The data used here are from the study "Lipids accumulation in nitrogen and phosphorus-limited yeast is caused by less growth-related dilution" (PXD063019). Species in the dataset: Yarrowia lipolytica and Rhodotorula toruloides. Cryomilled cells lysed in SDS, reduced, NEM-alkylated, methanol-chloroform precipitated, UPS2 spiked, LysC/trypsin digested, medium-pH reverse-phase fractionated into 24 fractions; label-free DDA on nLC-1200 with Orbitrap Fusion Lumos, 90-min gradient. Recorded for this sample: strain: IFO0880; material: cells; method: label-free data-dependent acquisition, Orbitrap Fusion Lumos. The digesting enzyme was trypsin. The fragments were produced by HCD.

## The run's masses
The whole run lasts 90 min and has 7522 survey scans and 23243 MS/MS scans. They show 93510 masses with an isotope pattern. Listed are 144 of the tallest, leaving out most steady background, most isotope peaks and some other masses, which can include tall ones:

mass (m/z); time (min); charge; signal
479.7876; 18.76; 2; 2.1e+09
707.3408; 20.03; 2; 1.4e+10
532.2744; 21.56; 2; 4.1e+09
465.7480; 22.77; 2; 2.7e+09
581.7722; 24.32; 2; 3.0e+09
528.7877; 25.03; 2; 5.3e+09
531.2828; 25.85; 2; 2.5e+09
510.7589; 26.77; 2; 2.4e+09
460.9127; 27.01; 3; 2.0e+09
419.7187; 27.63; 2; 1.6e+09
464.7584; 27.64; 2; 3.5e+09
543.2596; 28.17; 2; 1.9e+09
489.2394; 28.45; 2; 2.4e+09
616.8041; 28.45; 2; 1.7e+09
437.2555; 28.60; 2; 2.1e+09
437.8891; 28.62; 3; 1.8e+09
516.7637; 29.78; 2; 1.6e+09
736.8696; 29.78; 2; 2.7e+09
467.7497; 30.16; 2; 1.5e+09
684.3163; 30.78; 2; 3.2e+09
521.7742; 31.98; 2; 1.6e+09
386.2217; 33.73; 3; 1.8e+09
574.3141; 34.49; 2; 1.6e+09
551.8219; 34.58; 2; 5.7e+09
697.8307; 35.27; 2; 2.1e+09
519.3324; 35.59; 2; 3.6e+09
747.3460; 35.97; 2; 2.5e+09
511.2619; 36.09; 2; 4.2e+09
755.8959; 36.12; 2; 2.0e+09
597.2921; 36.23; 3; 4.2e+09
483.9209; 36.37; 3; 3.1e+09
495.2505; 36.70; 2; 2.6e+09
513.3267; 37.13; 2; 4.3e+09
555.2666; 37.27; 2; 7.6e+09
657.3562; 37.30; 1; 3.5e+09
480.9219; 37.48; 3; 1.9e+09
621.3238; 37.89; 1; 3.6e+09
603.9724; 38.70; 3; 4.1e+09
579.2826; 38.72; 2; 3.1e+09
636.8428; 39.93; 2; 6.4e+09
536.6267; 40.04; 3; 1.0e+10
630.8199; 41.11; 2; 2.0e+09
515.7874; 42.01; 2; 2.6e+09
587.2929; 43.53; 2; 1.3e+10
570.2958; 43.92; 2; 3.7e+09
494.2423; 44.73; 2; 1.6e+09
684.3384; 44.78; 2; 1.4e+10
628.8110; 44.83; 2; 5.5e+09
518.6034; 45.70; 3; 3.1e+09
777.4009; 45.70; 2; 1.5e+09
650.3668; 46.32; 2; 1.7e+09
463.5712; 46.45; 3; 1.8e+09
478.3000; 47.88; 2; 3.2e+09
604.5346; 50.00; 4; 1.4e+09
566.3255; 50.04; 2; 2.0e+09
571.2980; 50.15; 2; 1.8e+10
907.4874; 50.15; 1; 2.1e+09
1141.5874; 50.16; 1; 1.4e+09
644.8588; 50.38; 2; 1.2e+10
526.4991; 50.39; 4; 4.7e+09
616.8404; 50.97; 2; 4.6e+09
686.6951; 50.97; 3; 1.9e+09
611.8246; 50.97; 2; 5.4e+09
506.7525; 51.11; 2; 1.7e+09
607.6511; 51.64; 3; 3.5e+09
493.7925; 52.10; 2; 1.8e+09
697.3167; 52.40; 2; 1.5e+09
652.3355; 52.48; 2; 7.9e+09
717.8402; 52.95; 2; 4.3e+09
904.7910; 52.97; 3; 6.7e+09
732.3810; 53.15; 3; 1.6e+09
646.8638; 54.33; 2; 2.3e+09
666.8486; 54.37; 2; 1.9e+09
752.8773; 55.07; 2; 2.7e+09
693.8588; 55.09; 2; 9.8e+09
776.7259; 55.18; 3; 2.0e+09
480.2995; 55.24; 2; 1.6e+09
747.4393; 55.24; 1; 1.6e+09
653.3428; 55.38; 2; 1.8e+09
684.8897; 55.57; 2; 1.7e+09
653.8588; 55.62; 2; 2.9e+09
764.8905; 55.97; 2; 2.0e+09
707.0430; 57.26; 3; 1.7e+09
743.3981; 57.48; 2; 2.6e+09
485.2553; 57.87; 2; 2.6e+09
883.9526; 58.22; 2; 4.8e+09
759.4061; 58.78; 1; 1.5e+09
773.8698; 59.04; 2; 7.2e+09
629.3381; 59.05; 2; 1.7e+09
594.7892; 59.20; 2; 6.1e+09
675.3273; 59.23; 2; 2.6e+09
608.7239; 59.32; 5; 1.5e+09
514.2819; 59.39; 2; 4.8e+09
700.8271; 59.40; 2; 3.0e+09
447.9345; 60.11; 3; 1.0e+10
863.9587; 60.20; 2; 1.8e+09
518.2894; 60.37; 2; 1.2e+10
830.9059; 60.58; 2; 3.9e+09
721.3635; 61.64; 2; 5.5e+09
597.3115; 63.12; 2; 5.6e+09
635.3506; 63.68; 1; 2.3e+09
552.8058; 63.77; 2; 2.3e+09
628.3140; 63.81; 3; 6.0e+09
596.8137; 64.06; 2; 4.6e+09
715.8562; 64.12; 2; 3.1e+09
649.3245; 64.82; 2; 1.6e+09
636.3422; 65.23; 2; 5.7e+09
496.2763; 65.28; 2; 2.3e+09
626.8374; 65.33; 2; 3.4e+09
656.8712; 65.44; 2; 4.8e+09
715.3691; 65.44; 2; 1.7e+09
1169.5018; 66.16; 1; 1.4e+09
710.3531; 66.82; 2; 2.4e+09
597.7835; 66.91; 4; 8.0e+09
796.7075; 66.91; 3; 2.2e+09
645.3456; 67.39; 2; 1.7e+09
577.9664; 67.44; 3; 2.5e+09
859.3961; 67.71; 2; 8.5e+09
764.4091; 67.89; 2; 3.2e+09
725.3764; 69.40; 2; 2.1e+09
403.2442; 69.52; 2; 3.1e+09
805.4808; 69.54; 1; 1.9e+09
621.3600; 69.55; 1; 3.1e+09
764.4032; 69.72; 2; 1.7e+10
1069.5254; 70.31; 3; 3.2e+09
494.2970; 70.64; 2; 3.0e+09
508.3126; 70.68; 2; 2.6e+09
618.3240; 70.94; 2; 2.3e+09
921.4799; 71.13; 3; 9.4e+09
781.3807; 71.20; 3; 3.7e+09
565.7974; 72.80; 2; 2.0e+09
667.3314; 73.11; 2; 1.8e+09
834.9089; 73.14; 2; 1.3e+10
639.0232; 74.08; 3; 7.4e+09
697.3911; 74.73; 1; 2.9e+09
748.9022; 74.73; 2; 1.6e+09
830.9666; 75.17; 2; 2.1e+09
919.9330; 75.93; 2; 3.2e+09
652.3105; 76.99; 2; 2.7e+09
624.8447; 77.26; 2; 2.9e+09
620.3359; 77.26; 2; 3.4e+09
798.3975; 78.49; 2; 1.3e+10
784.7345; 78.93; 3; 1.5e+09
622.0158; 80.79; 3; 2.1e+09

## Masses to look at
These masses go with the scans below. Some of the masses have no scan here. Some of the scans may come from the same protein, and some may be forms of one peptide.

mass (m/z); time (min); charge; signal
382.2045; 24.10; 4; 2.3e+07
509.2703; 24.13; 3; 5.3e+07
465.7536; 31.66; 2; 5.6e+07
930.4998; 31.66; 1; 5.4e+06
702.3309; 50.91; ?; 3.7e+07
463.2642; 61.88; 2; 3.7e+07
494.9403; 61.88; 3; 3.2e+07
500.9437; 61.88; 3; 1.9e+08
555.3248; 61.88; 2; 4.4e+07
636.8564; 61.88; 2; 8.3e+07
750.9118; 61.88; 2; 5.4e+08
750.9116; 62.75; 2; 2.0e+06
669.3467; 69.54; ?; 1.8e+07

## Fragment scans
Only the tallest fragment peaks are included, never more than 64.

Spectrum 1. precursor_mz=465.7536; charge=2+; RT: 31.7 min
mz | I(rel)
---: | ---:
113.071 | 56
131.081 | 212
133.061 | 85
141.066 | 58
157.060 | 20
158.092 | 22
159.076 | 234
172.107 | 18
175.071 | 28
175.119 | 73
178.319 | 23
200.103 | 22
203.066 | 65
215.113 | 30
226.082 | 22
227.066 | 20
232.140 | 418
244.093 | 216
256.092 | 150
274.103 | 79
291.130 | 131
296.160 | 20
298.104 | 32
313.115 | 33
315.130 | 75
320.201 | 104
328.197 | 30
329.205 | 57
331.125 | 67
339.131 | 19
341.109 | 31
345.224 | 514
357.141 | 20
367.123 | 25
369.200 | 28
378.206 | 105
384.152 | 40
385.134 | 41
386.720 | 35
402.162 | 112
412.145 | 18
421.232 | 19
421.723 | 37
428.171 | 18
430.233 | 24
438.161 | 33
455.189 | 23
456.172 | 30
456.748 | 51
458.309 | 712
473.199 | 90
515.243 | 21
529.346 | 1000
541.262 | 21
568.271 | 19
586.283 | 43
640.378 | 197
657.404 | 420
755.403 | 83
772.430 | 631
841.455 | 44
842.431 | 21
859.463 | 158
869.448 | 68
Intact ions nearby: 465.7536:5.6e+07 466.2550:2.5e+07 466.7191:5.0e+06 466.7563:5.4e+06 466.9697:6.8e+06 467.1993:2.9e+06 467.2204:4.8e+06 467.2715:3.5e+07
ID: ASDQALLGR (99%)
Protein: BY PROTMAP: gi|472582241|gb|EMS19937.1| RanBP1 domain containing protein [Rhodosporidium toruloides NP11] gi|647399656|emb|CDR44554.1| RHTO0S09e06150g1_1 [Rhodosporidium toruloides] (FGENESH: predicted gene_11.90, A0A0K3CLA5)
Fragment ions: a2 at 131.081, b2-H2O at 141.066, y1-NH3 at 158.092, b2 at 159.076, internal-QA-CO at 172.107, internal-SD-CO at 175.071, y1 at 175.119, internal-QA at 200.103, internal-SD at 203.066, y2-NH3 at 215.113, y2 at 232.140, internal-DQ at 244.093, b3-H2O at 256.092, b3 at 274.103, internal-SDQ-H2O at 313.115, internal-DQA at 315.130, y3-NH3 at 328.197, y6++ at 329.205, internal-SDQ at 331.125, y3 at 345.224, y7-NH3++ at 378.206, b4-H2O at 384.152, b4-NH3 at 385.134, y7++ at 386.720, b4 at 402.162, y8-H2O++ at 421.232, y8-NH3++ at 421.723, y8++ at 430.233, b5-H2O at 455.189, b5-NH3 at 456.172, p-H2O++ at 456.748, y4 at 458.309, b5 at 473.199, y5 at 529.346, b6-H2O at 568.271, b6 at 586.283, y6-NH3 at 640.378, y6 at 657.404, y7-NH3 at 755.403, y7 at 772.430, y8-H2O at 841.455, y8-NH3 at 842.431, y8 at 859.463

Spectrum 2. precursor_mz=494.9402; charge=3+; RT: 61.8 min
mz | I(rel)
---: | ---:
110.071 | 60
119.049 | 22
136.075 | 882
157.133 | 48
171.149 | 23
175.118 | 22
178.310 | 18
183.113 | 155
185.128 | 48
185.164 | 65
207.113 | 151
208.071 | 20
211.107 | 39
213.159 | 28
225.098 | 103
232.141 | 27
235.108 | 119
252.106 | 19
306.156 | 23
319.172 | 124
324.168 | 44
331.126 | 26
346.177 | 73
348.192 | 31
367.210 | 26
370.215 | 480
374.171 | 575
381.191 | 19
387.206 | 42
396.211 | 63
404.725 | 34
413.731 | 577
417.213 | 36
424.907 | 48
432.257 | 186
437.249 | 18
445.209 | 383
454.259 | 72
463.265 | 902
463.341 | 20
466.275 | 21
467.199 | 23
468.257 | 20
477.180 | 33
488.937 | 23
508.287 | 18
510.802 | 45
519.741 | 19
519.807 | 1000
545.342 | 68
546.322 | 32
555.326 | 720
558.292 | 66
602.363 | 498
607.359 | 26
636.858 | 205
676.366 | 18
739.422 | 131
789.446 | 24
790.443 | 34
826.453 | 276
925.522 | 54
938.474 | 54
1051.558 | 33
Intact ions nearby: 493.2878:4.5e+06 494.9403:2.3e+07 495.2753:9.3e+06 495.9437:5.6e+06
ID: (-18.01)-EVYALVSHGLLSGR (75%)
Protein: ribose-phosphate diphosphokinase (RHTO0S_04e01794g, A0A061AWN5), if the peptide is right
Fragment ions: Imm-H at 110.071, Imm-Y at 136.075, internal-AL-CO at 157.133, y1 at 175.118, a2 at 183.113, internal-AL at 185.128, internal-LV-CO at 185.164, internal-YA-CO at 207.113, b2 at 211.107, internal-LV at 213.159, internal-SH at 225.098, y2 at 232.141, internal-YA at 235.108, internal-VSH-H2O at 306.156, y3 at 319.172, internal-VSH at 324.168, a3 at 346.177, internal-YAL at 348.192, y7++ at 370.215, b3 at 374.171, internal-VSHG at 381.191, y8-H2O++ at 404.725, y8++ at 413.731, a4 at 417.213, y12+++ at 424.907, y4 at 432.257, internal-LVSH at 437.249, b4 at 445.209, y9-H2O++ at 454.259, y9++ at 463.265, p-H2O+++ at 488.937, y10-H2O++ at 510.802, y10++ at 519.807, y5 at 545.342, y11-H2O++ at 546.322, y11++ at 555.326, b5 at 558.292, y6 at 602.363, y12++ at 636.858, y7 at 739.422, y8 at 826.453, y9 at 925.522, b9 at 938.474, b10 at 1051.558

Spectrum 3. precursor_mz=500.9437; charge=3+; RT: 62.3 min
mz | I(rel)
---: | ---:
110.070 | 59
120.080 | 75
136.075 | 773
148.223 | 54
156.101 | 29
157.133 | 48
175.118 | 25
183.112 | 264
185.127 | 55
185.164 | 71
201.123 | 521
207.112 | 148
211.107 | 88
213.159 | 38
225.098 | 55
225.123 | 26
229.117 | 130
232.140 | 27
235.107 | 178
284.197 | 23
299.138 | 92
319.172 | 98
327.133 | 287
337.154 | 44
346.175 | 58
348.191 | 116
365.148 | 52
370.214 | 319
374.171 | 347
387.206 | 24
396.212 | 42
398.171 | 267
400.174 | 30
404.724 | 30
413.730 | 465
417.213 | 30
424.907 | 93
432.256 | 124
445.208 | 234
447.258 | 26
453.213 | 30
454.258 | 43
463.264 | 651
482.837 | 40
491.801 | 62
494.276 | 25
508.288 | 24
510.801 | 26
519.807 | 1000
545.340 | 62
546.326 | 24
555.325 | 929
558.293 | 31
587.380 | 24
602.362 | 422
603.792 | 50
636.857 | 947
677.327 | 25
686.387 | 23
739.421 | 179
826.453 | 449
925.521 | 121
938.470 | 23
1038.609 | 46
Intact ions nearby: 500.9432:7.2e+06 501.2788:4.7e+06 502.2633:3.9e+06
ID: EVYALVSHGLLSGR (99%)
Protein: ribose-phosphate diphosphokinase (RHTO0S_04e01794g, A0A061AWN5)
Fragment ions: Imm-H at 110.070, Imm-Y at 136.075, internal-AL-CO at 157.133, y1 at 175.118, internal-AL at 185.127, internal-LV-CO at 185.164, a2 at 201.123, internal-YA-CO at 207.112, b2-H2O at 211.107, internal-LV at 213.159, internal-SH at 225.098, b2 at 229.117, y2 at 232.140, internal-YA at 235.107, internal-ALV at 284.197, y3 at 319.172, internal-YAL at 348.191, y7++ at 370.214, b3-H2O at 374.171, y8-H2O++ at 404.724, y8++ at 413.730, y12+++ at 424.907, y4 at 432.256, b4-H2O at 445.208, internal-VYAL at 447.258, y9-H2O++ at 454.258, y9++ at 463.264, y10-H2O++ at 510.801, y10++ at 519.807, y5 at 545.340, y11++ at 555.325, b5-H2O at 558.293, y6 at 602.362, y12++ at 636.857, y13++ at 686.387, y7 at 739.421, y8 at 826.453, y9 at 925.521, b9-H2O at 938.470, y10 at 1038.609

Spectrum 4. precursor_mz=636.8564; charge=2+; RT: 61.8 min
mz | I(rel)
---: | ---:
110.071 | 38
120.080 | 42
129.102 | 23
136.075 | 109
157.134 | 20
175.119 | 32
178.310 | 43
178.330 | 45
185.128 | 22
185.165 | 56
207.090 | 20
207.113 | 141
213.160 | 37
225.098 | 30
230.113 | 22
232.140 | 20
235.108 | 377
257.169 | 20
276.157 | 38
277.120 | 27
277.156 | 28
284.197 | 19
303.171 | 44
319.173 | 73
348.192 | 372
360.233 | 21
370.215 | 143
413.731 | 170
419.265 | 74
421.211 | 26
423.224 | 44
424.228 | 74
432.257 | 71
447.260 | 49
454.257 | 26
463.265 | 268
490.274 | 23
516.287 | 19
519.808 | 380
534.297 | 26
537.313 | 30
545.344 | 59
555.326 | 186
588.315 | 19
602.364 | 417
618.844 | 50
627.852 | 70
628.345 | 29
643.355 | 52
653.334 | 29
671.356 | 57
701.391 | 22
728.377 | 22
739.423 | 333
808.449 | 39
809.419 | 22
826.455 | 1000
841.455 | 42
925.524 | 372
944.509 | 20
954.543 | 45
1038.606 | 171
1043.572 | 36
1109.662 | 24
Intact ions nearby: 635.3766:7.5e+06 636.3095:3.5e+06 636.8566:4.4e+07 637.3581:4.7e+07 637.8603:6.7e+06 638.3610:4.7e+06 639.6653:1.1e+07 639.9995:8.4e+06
Compared with scan 3, the neutral mass is about 228.11 Da lighter. The two peak together, so the shorter may have broken off the longer in the ion source. Shared peaks include scan 3's y7++, y8, y8++, y9, y9++, y10, y10++ and y11++.
ID: YALVSHGLLSGR (99%)
Protein: ribose-phosphate diphosphokinase (RHTO0S_04e01794g, A0A061AWN5)
Fragment ions: Imm-H at 110.071, Imm-Y at 136.075, internal-AL-CO at 157.134, y1 at 175.119, internal-AL at 185.128, internal-LV-CO at 185.165, internal-SH-H2O at 207.090, a2 at 207.113, internal-LV at 213.160, internal-SH at 225.098, y2 at 232.140, b2 at 235.108, internal-ALV at 284.197, y3 at 319.173, b3 at 348.192, y7++ at 370.215, y8++ at 413.731, a4 at 419.265, y4 at 432.257, b4 at 447.260, y9-H2O++ at 454.257, y9++ at 463.265, b5-H2O at 516.287, y10++ at 519.808, b5 at 534.297, y5 at 545.344, y11++ at 555.326, y6 at 602.364, p-H2O++ at 627.852, p-NH3++ at 628.345, a6 at 643.355, b6 at 671.356, b7 at 728.377, y7 at 739.423, y8-H2O at 808.449, y8 at 826.455, b8 at 841.455, y9 at 925.524, b9 at 954.543, y10 at 1038.606

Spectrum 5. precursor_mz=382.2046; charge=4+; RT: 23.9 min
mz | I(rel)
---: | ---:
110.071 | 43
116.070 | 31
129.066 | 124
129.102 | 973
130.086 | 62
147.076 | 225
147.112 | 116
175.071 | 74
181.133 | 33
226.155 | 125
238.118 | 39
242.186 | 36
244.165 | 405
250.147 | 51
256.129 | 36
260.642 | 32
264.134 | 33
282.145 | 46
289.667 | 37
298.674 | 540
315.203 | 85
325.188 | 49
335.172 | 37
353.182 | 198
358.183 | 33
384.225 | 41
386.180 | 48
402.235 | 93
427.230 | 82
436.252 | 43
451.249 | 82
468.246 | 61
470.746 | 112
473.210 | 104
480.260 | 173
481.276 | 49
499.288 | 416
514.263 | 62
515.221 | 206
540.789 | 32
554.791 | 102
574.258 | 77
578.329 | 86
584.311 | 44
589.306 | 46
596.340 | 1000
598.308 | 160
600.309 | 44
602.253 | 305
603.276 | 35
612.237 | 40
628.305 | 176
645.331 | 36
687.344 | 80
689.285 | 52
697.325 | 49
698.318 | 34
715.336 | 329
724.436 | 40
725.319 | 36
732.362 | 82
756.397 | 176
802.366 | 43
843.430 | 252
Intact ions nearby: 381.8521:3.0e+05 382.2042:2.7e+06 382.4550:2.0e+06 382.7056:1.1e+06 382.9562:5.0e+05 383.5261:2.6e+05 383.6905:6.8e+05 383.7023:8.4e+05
ID: SSNRDELKPPSAPK (99%)
Protein: BY PROTMAP: gi|472582241|gb|EMS19937.1| RanBP1 domain containing protein [Rhodosporidium toruloides NP11] gi|647399656|emb|CDR44554.1| RHTO0S09e06150g1_1 [Rhodosporidium toruloides] (FGENESH: predicted gene_11.90, A0A0K3CLA5)
Fragment ions: y1-H2O at 129.102, y1-NH3 at 130.086, a2 at 147.076, y1 at 147.112, b2 at 175.071, y2-H2O at 226.155, internal-PSA-H2O at 238.118, internal-LK at 242.186, y2 at 244.165, y5++ at 250.147, internal-PSA at 256.129, internal-PPS-H2O at 264.134, internal-PPS at 282.145, y6-H2O++ at 289.667, y6++ at 298.674, y3 at 315.203, internal-PPSA at 353.182, internal-SNR at 358.183, y4-H2O at 384.225, internal-NRD at 386.180, y4 at 402.235, y12+++ at 451.249, internal-SNRD at 473.210, y13+++ at 480.260, y5-H2O at 481.276, y5 at 499.288, b9++ at 514.263, internal-NRDE at 515.221, y6-H2O at 578.329, y6 at 596.340, b6 at 689.285, y7 at 724.436, b7 at 802.366

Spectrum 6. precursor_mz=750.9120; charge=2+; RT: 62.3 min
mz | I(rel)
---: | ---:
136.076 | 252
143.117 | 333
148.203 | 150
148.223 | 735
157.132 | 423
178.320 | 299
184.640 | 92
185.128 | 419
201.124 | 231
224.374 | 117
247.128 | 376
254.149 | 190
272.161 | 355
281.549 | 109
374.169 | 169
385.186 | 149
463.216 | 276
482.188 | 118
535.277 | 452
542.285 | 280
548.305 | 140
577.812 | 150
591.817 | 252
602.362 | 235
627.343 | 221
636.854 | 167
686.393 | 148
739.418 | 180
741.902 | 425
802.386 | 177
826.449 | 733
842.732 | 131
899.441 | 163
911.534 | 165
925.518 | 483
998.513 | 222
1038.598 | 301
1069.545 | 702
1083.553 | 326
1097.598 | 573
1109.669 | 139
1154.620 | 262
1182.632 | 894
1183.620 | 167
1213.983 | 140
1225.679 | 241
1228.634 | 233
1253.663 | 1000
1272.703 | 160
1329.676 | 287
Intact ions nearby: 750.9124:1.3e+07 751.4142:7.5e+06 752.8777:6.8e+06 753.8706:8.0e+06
The same neutral mass as scan 3, at another charge and at about the same time. The peaks in common include scan 3's y6, y7, y8, y9, y10, y12++ and y13++.
ID: EVYALVSHGLLSGR (99%)
Protein: ribose-phosphate diphosphokinase (RHTO0S_04e01794g, A0A061AWN5)
Fragment ions: Imm-Y at 136.076, a2 at 201.124, b3-H2O at 374.169, b4 at 463.216, y6 at 602.362, y12++ at 636.854, y13++ at 686.393, y7 at 739.418, p-H2O++ at 741.902, y8 at 826.449, y9 at 925.518, y10 at 1038.598, y12 at 1272.703

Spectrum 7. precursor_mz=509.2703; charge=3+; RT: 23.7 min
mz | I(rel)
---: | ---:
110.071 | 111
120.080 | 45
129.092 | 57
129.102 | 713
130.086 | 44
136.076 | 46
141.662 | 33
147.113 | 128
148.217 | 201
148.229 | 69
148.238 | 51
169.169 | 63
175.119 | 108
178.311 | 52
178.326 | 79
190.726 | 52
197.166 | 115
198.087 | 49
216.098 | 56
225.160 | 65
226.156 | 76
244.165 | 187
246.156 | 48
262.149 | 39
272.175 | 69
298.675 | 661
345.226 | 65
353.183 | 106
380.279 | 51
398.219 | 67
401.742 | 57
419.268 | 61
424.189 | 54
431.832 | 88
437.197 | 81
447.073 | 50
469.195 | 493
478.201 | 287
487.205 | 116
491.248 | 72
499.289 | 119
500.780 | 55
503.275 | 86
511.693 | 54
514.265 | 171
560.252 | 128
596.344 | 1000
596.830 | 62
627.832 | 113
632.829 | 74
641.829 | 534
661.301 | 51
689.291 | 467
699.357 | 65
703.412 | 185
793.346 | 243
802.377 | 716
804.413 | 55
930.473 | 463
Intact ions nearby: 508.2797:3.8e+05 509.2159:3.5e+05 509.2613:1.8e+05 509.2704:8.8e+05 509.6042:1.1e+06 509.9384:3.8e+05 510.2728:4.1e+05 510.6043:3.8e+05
Same neutral mass as scan 5, in a different charge state and at about the same time. Recurring here: scan 5's b6, b7, b9++, y1, y2, y5, y6 and y6++.
ID: SSNRDELKPPSAPK (99%)
Protein: BY PROTMAP: gi|472582241|gb|EMS19937.1| RanBP1 domain containing protein [Rhodosporidium toruloides NP11] gi|647399656|emb|CDR44554.1| RHTO0S09e06150g1_1 [Rhodosporidium toruloides] (FGENESH: predicted gene_11.90, A0A0K3CLA5)
Fragment ions: y1-H2O at 129.102, y1-NH3 at 130.086, y1 at 147.113, y2-H2O at 226.156, y2 at 244.165, y6++ at 298.675, internal-PPSA at 353.183, y8++ at 419.268, y5 at 499.289, p-H2O+++ at 503.275, b9++ at 514.265, b5 at 560.252, y6 at 596.344, b12-H2O++ at 632.829, b12++ at 641.829, b6 at 689.291, b7 at 802.377, b8 at 930.473

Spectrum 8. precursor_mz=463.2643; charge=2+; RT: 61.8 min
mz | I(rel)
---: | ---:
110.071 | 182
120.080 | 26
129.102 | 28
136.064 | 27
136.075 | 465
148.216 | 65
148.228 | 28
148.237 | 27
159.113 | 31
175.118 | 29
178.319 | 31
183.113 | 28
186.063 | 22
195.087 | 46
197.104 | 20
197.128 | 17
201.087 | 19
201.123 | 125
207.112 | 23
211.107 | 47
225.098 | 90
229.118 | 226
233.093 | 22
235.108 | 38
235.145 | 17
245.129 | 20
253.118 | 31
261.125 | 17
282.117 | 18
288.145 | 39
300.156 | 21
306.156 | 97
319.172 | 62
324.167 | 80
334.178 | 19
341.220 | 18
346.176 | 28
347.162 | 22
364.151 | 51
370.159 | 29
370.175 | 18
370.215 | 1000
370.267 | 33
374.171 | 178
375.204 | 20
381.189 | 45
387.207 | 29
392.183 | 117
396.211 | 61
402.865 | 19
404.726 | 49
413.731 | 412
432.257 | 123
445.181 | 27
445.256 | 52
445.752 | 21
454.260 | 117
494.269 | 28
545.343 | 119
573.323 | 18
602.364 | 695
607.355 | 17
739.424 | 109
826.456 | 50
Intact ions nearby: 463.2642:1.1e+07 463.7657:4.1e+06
Relative to scan 4, this peptide measures about 347.18 Da lighter. The two peak together, so the shorter may have broken off the longer in the ion source. Recurring here: scan 4's y3, y4, y5, y6, y7, y7++, y8 and y8++. Shifted by that mass: that scan's b6 to 324.167 (b3 here), b7 to 381.189 (b4 here), b8 to 494.269 (b5 here), b9 to 607.355 (b6 here).
ID: VSHGLLSGR (99%)
Protein: ribose-phosphate diphosphokinase (RHTO0S_04e01794g, A0A061AWN5)
Fragment ions: Imm-H at 110.071, a2 at 159.113, y1 at 175.118, internal-LS-H2O at 183.113, internal-HG at 195.087, internal-SH-CO at 197.104, internal-LS at 201.123, internal-SH at 225.098, b3-H2O at 306.156, y3 at 319.172, b3 at 324.167, y7++ at 370.215, b4 at 381.189, y8-H2O++ at 404.726, y8++ at 413.731, y4 at 432.257, p-H2O++ at 454.260, b5 at 494.269, y5 at 545.343, y6 at 602.364, b6 at 607.355, y7 at 739.424, y8 at 826.456

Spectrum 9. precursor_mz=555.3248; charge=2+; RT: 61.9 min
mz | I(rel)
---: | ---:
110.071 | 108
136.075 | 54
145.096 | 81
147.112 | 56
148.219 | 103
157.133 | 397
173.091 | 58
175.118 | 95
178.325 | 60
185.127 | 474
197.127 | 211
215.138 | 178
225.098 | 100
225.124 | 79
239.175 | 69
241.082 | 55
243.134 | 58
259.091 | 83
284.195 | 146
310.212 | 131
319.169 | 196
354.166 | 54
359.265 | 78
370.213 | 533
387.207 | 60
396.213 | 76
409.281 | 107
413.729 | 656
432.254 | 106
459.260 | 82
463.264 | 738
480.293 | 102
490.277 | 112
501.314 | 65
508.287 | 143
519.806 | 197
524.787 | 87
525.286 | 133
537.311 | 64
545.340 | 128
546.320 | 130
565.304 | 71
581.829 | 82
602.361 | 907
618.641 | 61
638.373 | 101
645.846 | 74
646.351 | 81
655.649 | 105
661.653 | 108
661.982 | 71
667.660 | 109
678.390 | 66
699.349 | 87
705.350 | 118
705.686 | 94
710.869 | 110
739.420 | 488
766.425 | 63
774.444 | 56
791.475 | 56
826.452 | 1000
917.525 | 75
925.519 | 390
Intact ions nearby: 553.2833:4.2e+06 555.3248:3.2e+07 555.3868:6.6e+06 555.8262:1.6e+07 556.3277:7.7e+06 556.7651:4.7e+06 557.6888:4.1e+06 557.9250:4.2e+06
Compared with scan 4, the neutral mass is about 163.06 Da lighter. The two peak together, so the shorter may have broken off the longer in the ion source. Recurring here: scan 4's y6, y7, y7++, y8, y8++, y9, y9++ and y10++. Moved by the same mass: that scan's b3 to 185.127 (b2 here), b4 to 284.195 (b3 here), b6 to 508.287 (b5 here), b7 to 565.304 (b6 here), b8 to 678.390 (b7 here).
ID: ALVSHGLLSGR (99%)
Protein: ribose-phosphate diphosphokinase (RHTO0S_04e01794g, A0A061AWN5)
Fragment ions: Imm-H at 110.071, a2 at 157.133, y1 at 175.118, b2 at 185.127, internal-SH at 225.098, b3 at 284.195, y3 at 319.169, y7++ at 370.213, y8++ at 413.729, y4 at 432.254, b10-H2O++ at 459.260, y9++ at 463.264, a5 at 480.293, b5-H2O at 490.277, b5 at 508.287, y10++ at 519.806, a6 at 537.311, y5 at 545.340, p-H2O++ at 546.320, b6 at 565.304, y6 at 602.361, b7 at 678.390, y7 at 739.420, b8 at 791.475, y8 at 826.452, b10-H2O at 917.525, y9 at 925.519

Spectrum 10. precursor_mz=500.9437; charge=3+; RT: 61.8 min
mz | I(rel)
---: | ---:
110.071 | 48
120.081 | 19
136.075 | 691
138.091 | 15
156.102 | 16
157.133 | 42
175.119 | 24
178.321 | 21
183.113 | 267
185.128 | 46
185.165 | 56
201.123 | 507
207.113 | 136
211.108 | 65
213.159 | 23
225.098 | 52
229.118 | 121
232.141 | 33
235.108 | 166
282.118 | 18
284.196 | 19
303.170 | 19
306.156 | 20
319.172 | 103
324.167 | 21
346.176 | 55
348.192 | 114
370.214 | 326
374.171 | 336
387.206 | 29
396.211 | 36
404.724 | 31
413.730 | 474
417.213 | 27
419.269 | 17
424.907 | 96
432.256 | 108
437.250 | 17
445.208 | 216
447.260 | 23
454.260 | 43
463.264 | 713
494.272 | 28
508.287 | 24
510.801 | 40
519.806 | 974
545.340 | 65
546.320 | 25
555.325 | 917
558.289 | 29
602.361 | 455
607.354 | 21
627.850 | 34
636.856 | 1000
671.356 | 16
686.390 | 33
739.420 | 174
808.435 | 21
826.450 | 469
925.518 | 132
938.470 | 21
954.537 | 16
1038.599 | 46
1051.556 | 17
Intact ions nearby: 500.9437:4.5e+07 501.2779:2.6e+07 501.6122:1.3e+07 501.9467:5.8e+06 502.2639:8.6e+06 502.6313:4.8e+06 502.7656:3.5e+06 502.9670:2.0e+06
The same precursor as scan 3. Recurring here: that scan's y9, y9++, y10, y10++, y11++, y12++, y12+++ and y13++.
ID: EVYALVSHGLLSGR (99%)
Protein: ribose-phosphate diphosphokinase (RHTO0S_04e01794g, A0A061AWN5)
Fragment ions: Imm-H at 110.071, Imm-Y at 136.075, internal-AL-CO at 157.133, y1 at 175.119, internal-AL at 185.128, internal-LV-CO at 185.165, a2 at 201.123, internal-YA-CO at 207.113, b2-H2O at 211.108, internal-LV at 213.159, internal-SH at 225.098, b2 at 229.118, y2 at 232.141, internal-YA at 235.108, internal-SHG at 282.118, internal-ALV at 284.196, internal-VSH-H2O at 306.156, y3 at 319.172, internal-VSH at 324.167, internal-YAL at 348.192, y7++ at 370.214, b3-H2O at 374.171, y8-H2O++ at 404.724, y8++ at 413.730, y12+++ at 424.907, y4 at 432.256, internal-LVSH at 437.250, b4-H2O at 445.208, internal-VYAL at 447.260, y9-H2O++ at 454.260, y9++ at 463.264, y10-H2O++ at 510.801, y10++ at 519.806, y5 at 545.340, y11-H2O++ at 546.320, y11++ at 555.325, b5-H2O at 558.289, y6 at 602.361, y12-H2O++ at 627.850, y12++ at 636.856, y13++ at 686.390, y7 at 739.420, y8-H2O at 808.435, y8 at 826.450, y9 at 925.518, b9-H2O at 938.470, y10 at 1038.599, b10-H2O at 1051.556

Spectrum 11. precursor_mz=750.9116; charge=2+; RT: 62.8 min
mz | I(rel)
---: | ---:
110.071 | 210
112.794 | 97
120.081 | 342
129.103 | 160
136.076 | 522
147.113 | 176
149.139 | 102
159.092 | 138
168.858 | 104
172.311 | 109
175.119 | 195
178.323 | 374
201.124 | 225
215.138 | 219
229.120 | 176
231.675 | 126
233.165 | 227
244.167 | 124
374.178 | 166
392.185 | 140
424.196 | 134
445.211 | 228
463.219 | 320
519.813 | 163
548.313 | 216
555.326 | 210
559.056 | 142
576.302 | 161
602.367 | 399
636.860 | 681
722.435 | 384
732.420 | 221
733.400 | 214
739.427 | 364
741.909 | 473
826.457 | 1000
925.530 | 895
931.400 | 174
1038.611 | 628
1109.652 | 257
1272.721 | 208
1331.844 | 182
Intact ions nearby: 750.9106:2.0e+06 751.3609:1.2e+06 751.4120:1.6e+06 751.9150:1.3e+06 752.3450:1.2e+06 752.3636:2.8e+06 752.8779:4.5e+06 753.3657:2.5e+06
Same neutral mass as scan 3, in a different charge state and at about the same time. Recurring here: that scan's y6, y7, y8, y9, y10, y10++, y11++ and y12++.
ID: EVYALVSHGLLSGR (99%)
Protein: ribose-phosphate diphosphokinase (RHTO0S_04e01794g, A0A061AWN5)
Fragment ions: Imm-H at 110.071, Imm-Y at 136.076, y1 at 175.119, a2 at 201.124, b2 at 229.120, b3-H2O at 374.178, b3 at 392.185, b4-H2O at 445.211, b4 at 463.219, y10++ at 519.813, a5 at 548.313, y11++ at 555.326, b5 at 576.302, y6 at 602.367, y12++ at 636.860, y7 at 739.427, p-H2O++ at 741.909, y8 at 826.457, y9 at 925.530, y10 at 1038.611, y11 at 1109.652, y12 at 1272.721

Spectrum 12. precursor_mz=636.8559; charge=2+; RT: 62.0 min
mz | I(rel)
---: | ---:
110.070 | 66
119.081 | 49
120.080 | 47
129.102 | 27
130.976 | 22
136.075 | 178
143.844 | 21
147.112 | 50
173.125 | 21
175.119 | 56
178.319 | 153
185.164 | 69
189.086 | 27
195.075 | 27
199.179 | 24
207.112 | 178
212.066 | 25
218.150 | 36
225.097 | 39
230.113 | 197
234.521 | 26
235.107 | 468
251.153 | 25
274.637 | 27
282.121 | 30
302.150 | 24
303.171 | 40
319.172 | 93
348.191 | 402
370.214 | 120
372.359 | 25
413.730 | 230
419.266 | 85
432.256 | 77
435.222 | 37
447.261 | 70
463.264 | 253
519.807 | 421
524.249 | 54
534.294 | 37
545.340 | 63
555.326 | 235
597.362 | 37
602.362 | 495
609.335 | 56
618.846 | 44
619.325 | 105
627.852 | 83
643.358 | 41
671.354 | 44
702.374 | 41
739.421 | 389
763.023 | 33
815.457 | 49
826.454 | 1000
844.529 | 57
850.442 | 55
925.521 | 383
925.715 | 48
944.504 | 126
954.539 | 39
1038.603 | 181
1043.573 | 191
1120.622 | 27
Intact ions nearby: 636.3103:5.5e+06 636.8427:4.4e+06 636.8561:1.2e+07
Same precursor as scan 4 and at about the same time. Shared peaks include scan 4's y7++, y8, y8++, y9, y9++, y10, y10++ and y11++.
ID: YALVSHGLLSGR (99%)
Protein: ribose-phosphate diphosphokinase (RHTO0S_04e01794g, A0A061AWN5)
Fragment ions: Imm-H at 110.070, Imm-Y at 136.075, y1 at 175.119, a2 at 207.112, internal-SH at 225.097, b2 at 235.107, internal-SHG at 282.121, y3 at 319.172, b3 at 348.191, y7++ at 370.214, y8++ at 413.730, a4 at 419.266, y4 at 432.256, b4 at 447.261, y9++ at 463.264, y10++ at 519.807, b5 at 534.294, y5 at 545.340, y11++ at 555.326, y6 at 602.362, p-H2O++ at 627.852, a6 at 643.358, b6 at 671.354, y7 at 739.421, y8 at 826.454, y9 at 925.521, b9 at 954.539, y10 at 1038.603

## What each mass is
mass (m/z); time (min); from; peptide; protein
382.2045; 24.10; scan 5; SSNRDELKPPSAPK; BY PROTMAP: gi|472582241|gb|EMS19937.1| RanBP1 domain containing protein [Rhodosporidium toruloides NP11] gi|647399656|emb|CDR44554.1| RHTO0S09e06150g1_1 [Rhodosporidium toruloides] (A0A0K3CLA5)
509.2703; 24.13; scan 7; SSNRDELKPPSAPK; BY PROTMAP: gi|472582241|gb|EMS19937.1| RanBP1 domain containing protein [Rhodosporidium toruloides NP11] gi|647399656|emb|CDR44554.1| RHTO0S09e06150g1_1 [Rhodosporidium toruloides] (A0A0K3CLA5)
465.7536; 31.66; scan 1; ASDQALLGR; BY PROTMAP: gi|472582241|gb|EMS19937.1| RanBP1 domain containing protein [Rhodosporidium toruloides NP11] gi|647399656|emb|CDR44554.1| RHTO0S09e06150g1_1 [Rhodosporidium toruloides] (A0A0K3CLA5)
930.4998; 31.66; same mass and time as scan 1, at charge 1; ASDQALLGR; BY PROTMAP: gi|472582241|gb|EMS19937.1| RanBP1 domain containing protein [Rhodosporidium toruloides NP11] gi|647399656|emb|CDR44554.1| RHTO0S09e06150g1_1 [Rhodosporidium toruloides] (A0A0K3CLA5)
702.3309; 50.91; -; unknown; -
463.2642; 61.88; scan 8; VSHGLLSGR; ribose-phosphate diphosphokinase (A0A061AWN5)
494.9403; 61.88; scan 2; (-18.01)-EVYALVSHGLLSGR (uncertain); ribose-phosphate diphosphokinase (A0A061AWN5), if the peptide is right
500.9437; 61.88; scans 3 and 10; EVYALVSHGLLSGR; ribose-phosphate diphosphokinase (A0A061AWN5)
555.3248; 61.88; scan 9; ALVSHGLLSGR; ribose-phosphate diphosphokinase (A0A061AWN5)
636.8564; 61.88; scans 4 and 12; YALVSHGLLSGR; ribose-phosphate diphosphokinase (A0A061AWN5)
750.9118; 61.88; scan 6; EVYALVSHGLLSGR; ribose-phosphate diphosphokinase (A0A061AWN5)
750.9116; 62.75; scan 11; EVYALVSHGLLSGR; ribose-phosphate diphosphokinase (A0A061AWN5)
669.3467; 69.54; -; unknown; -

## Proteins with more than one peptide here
- Scans 1, 5 and 7: 2 peptides of BY PROTMAP: gi|472582241|gb|EMS19937.1| RanBP1 domain containing protein [Rhodosporidium toruloides NP11] gi|647399656|emb|CDR44554.1| RHTO0S09e06150g1_1 [Rhodosporidium toruloides] (FGENESH: predicted gene_11.90, A0A0K3CLA5). These scans cover residues 32-40 and 390-403 of its 825 residues.
- Scans 3, 4, 6, 8, 9, 10, 11 and 12: 4 peptides of ribose-phosphate diphosphokinase (RHTO0S_04e01794g, A0A061AWN5). These scans cover residues 303-316 of its 375 residues. Scan 2 may belong here too.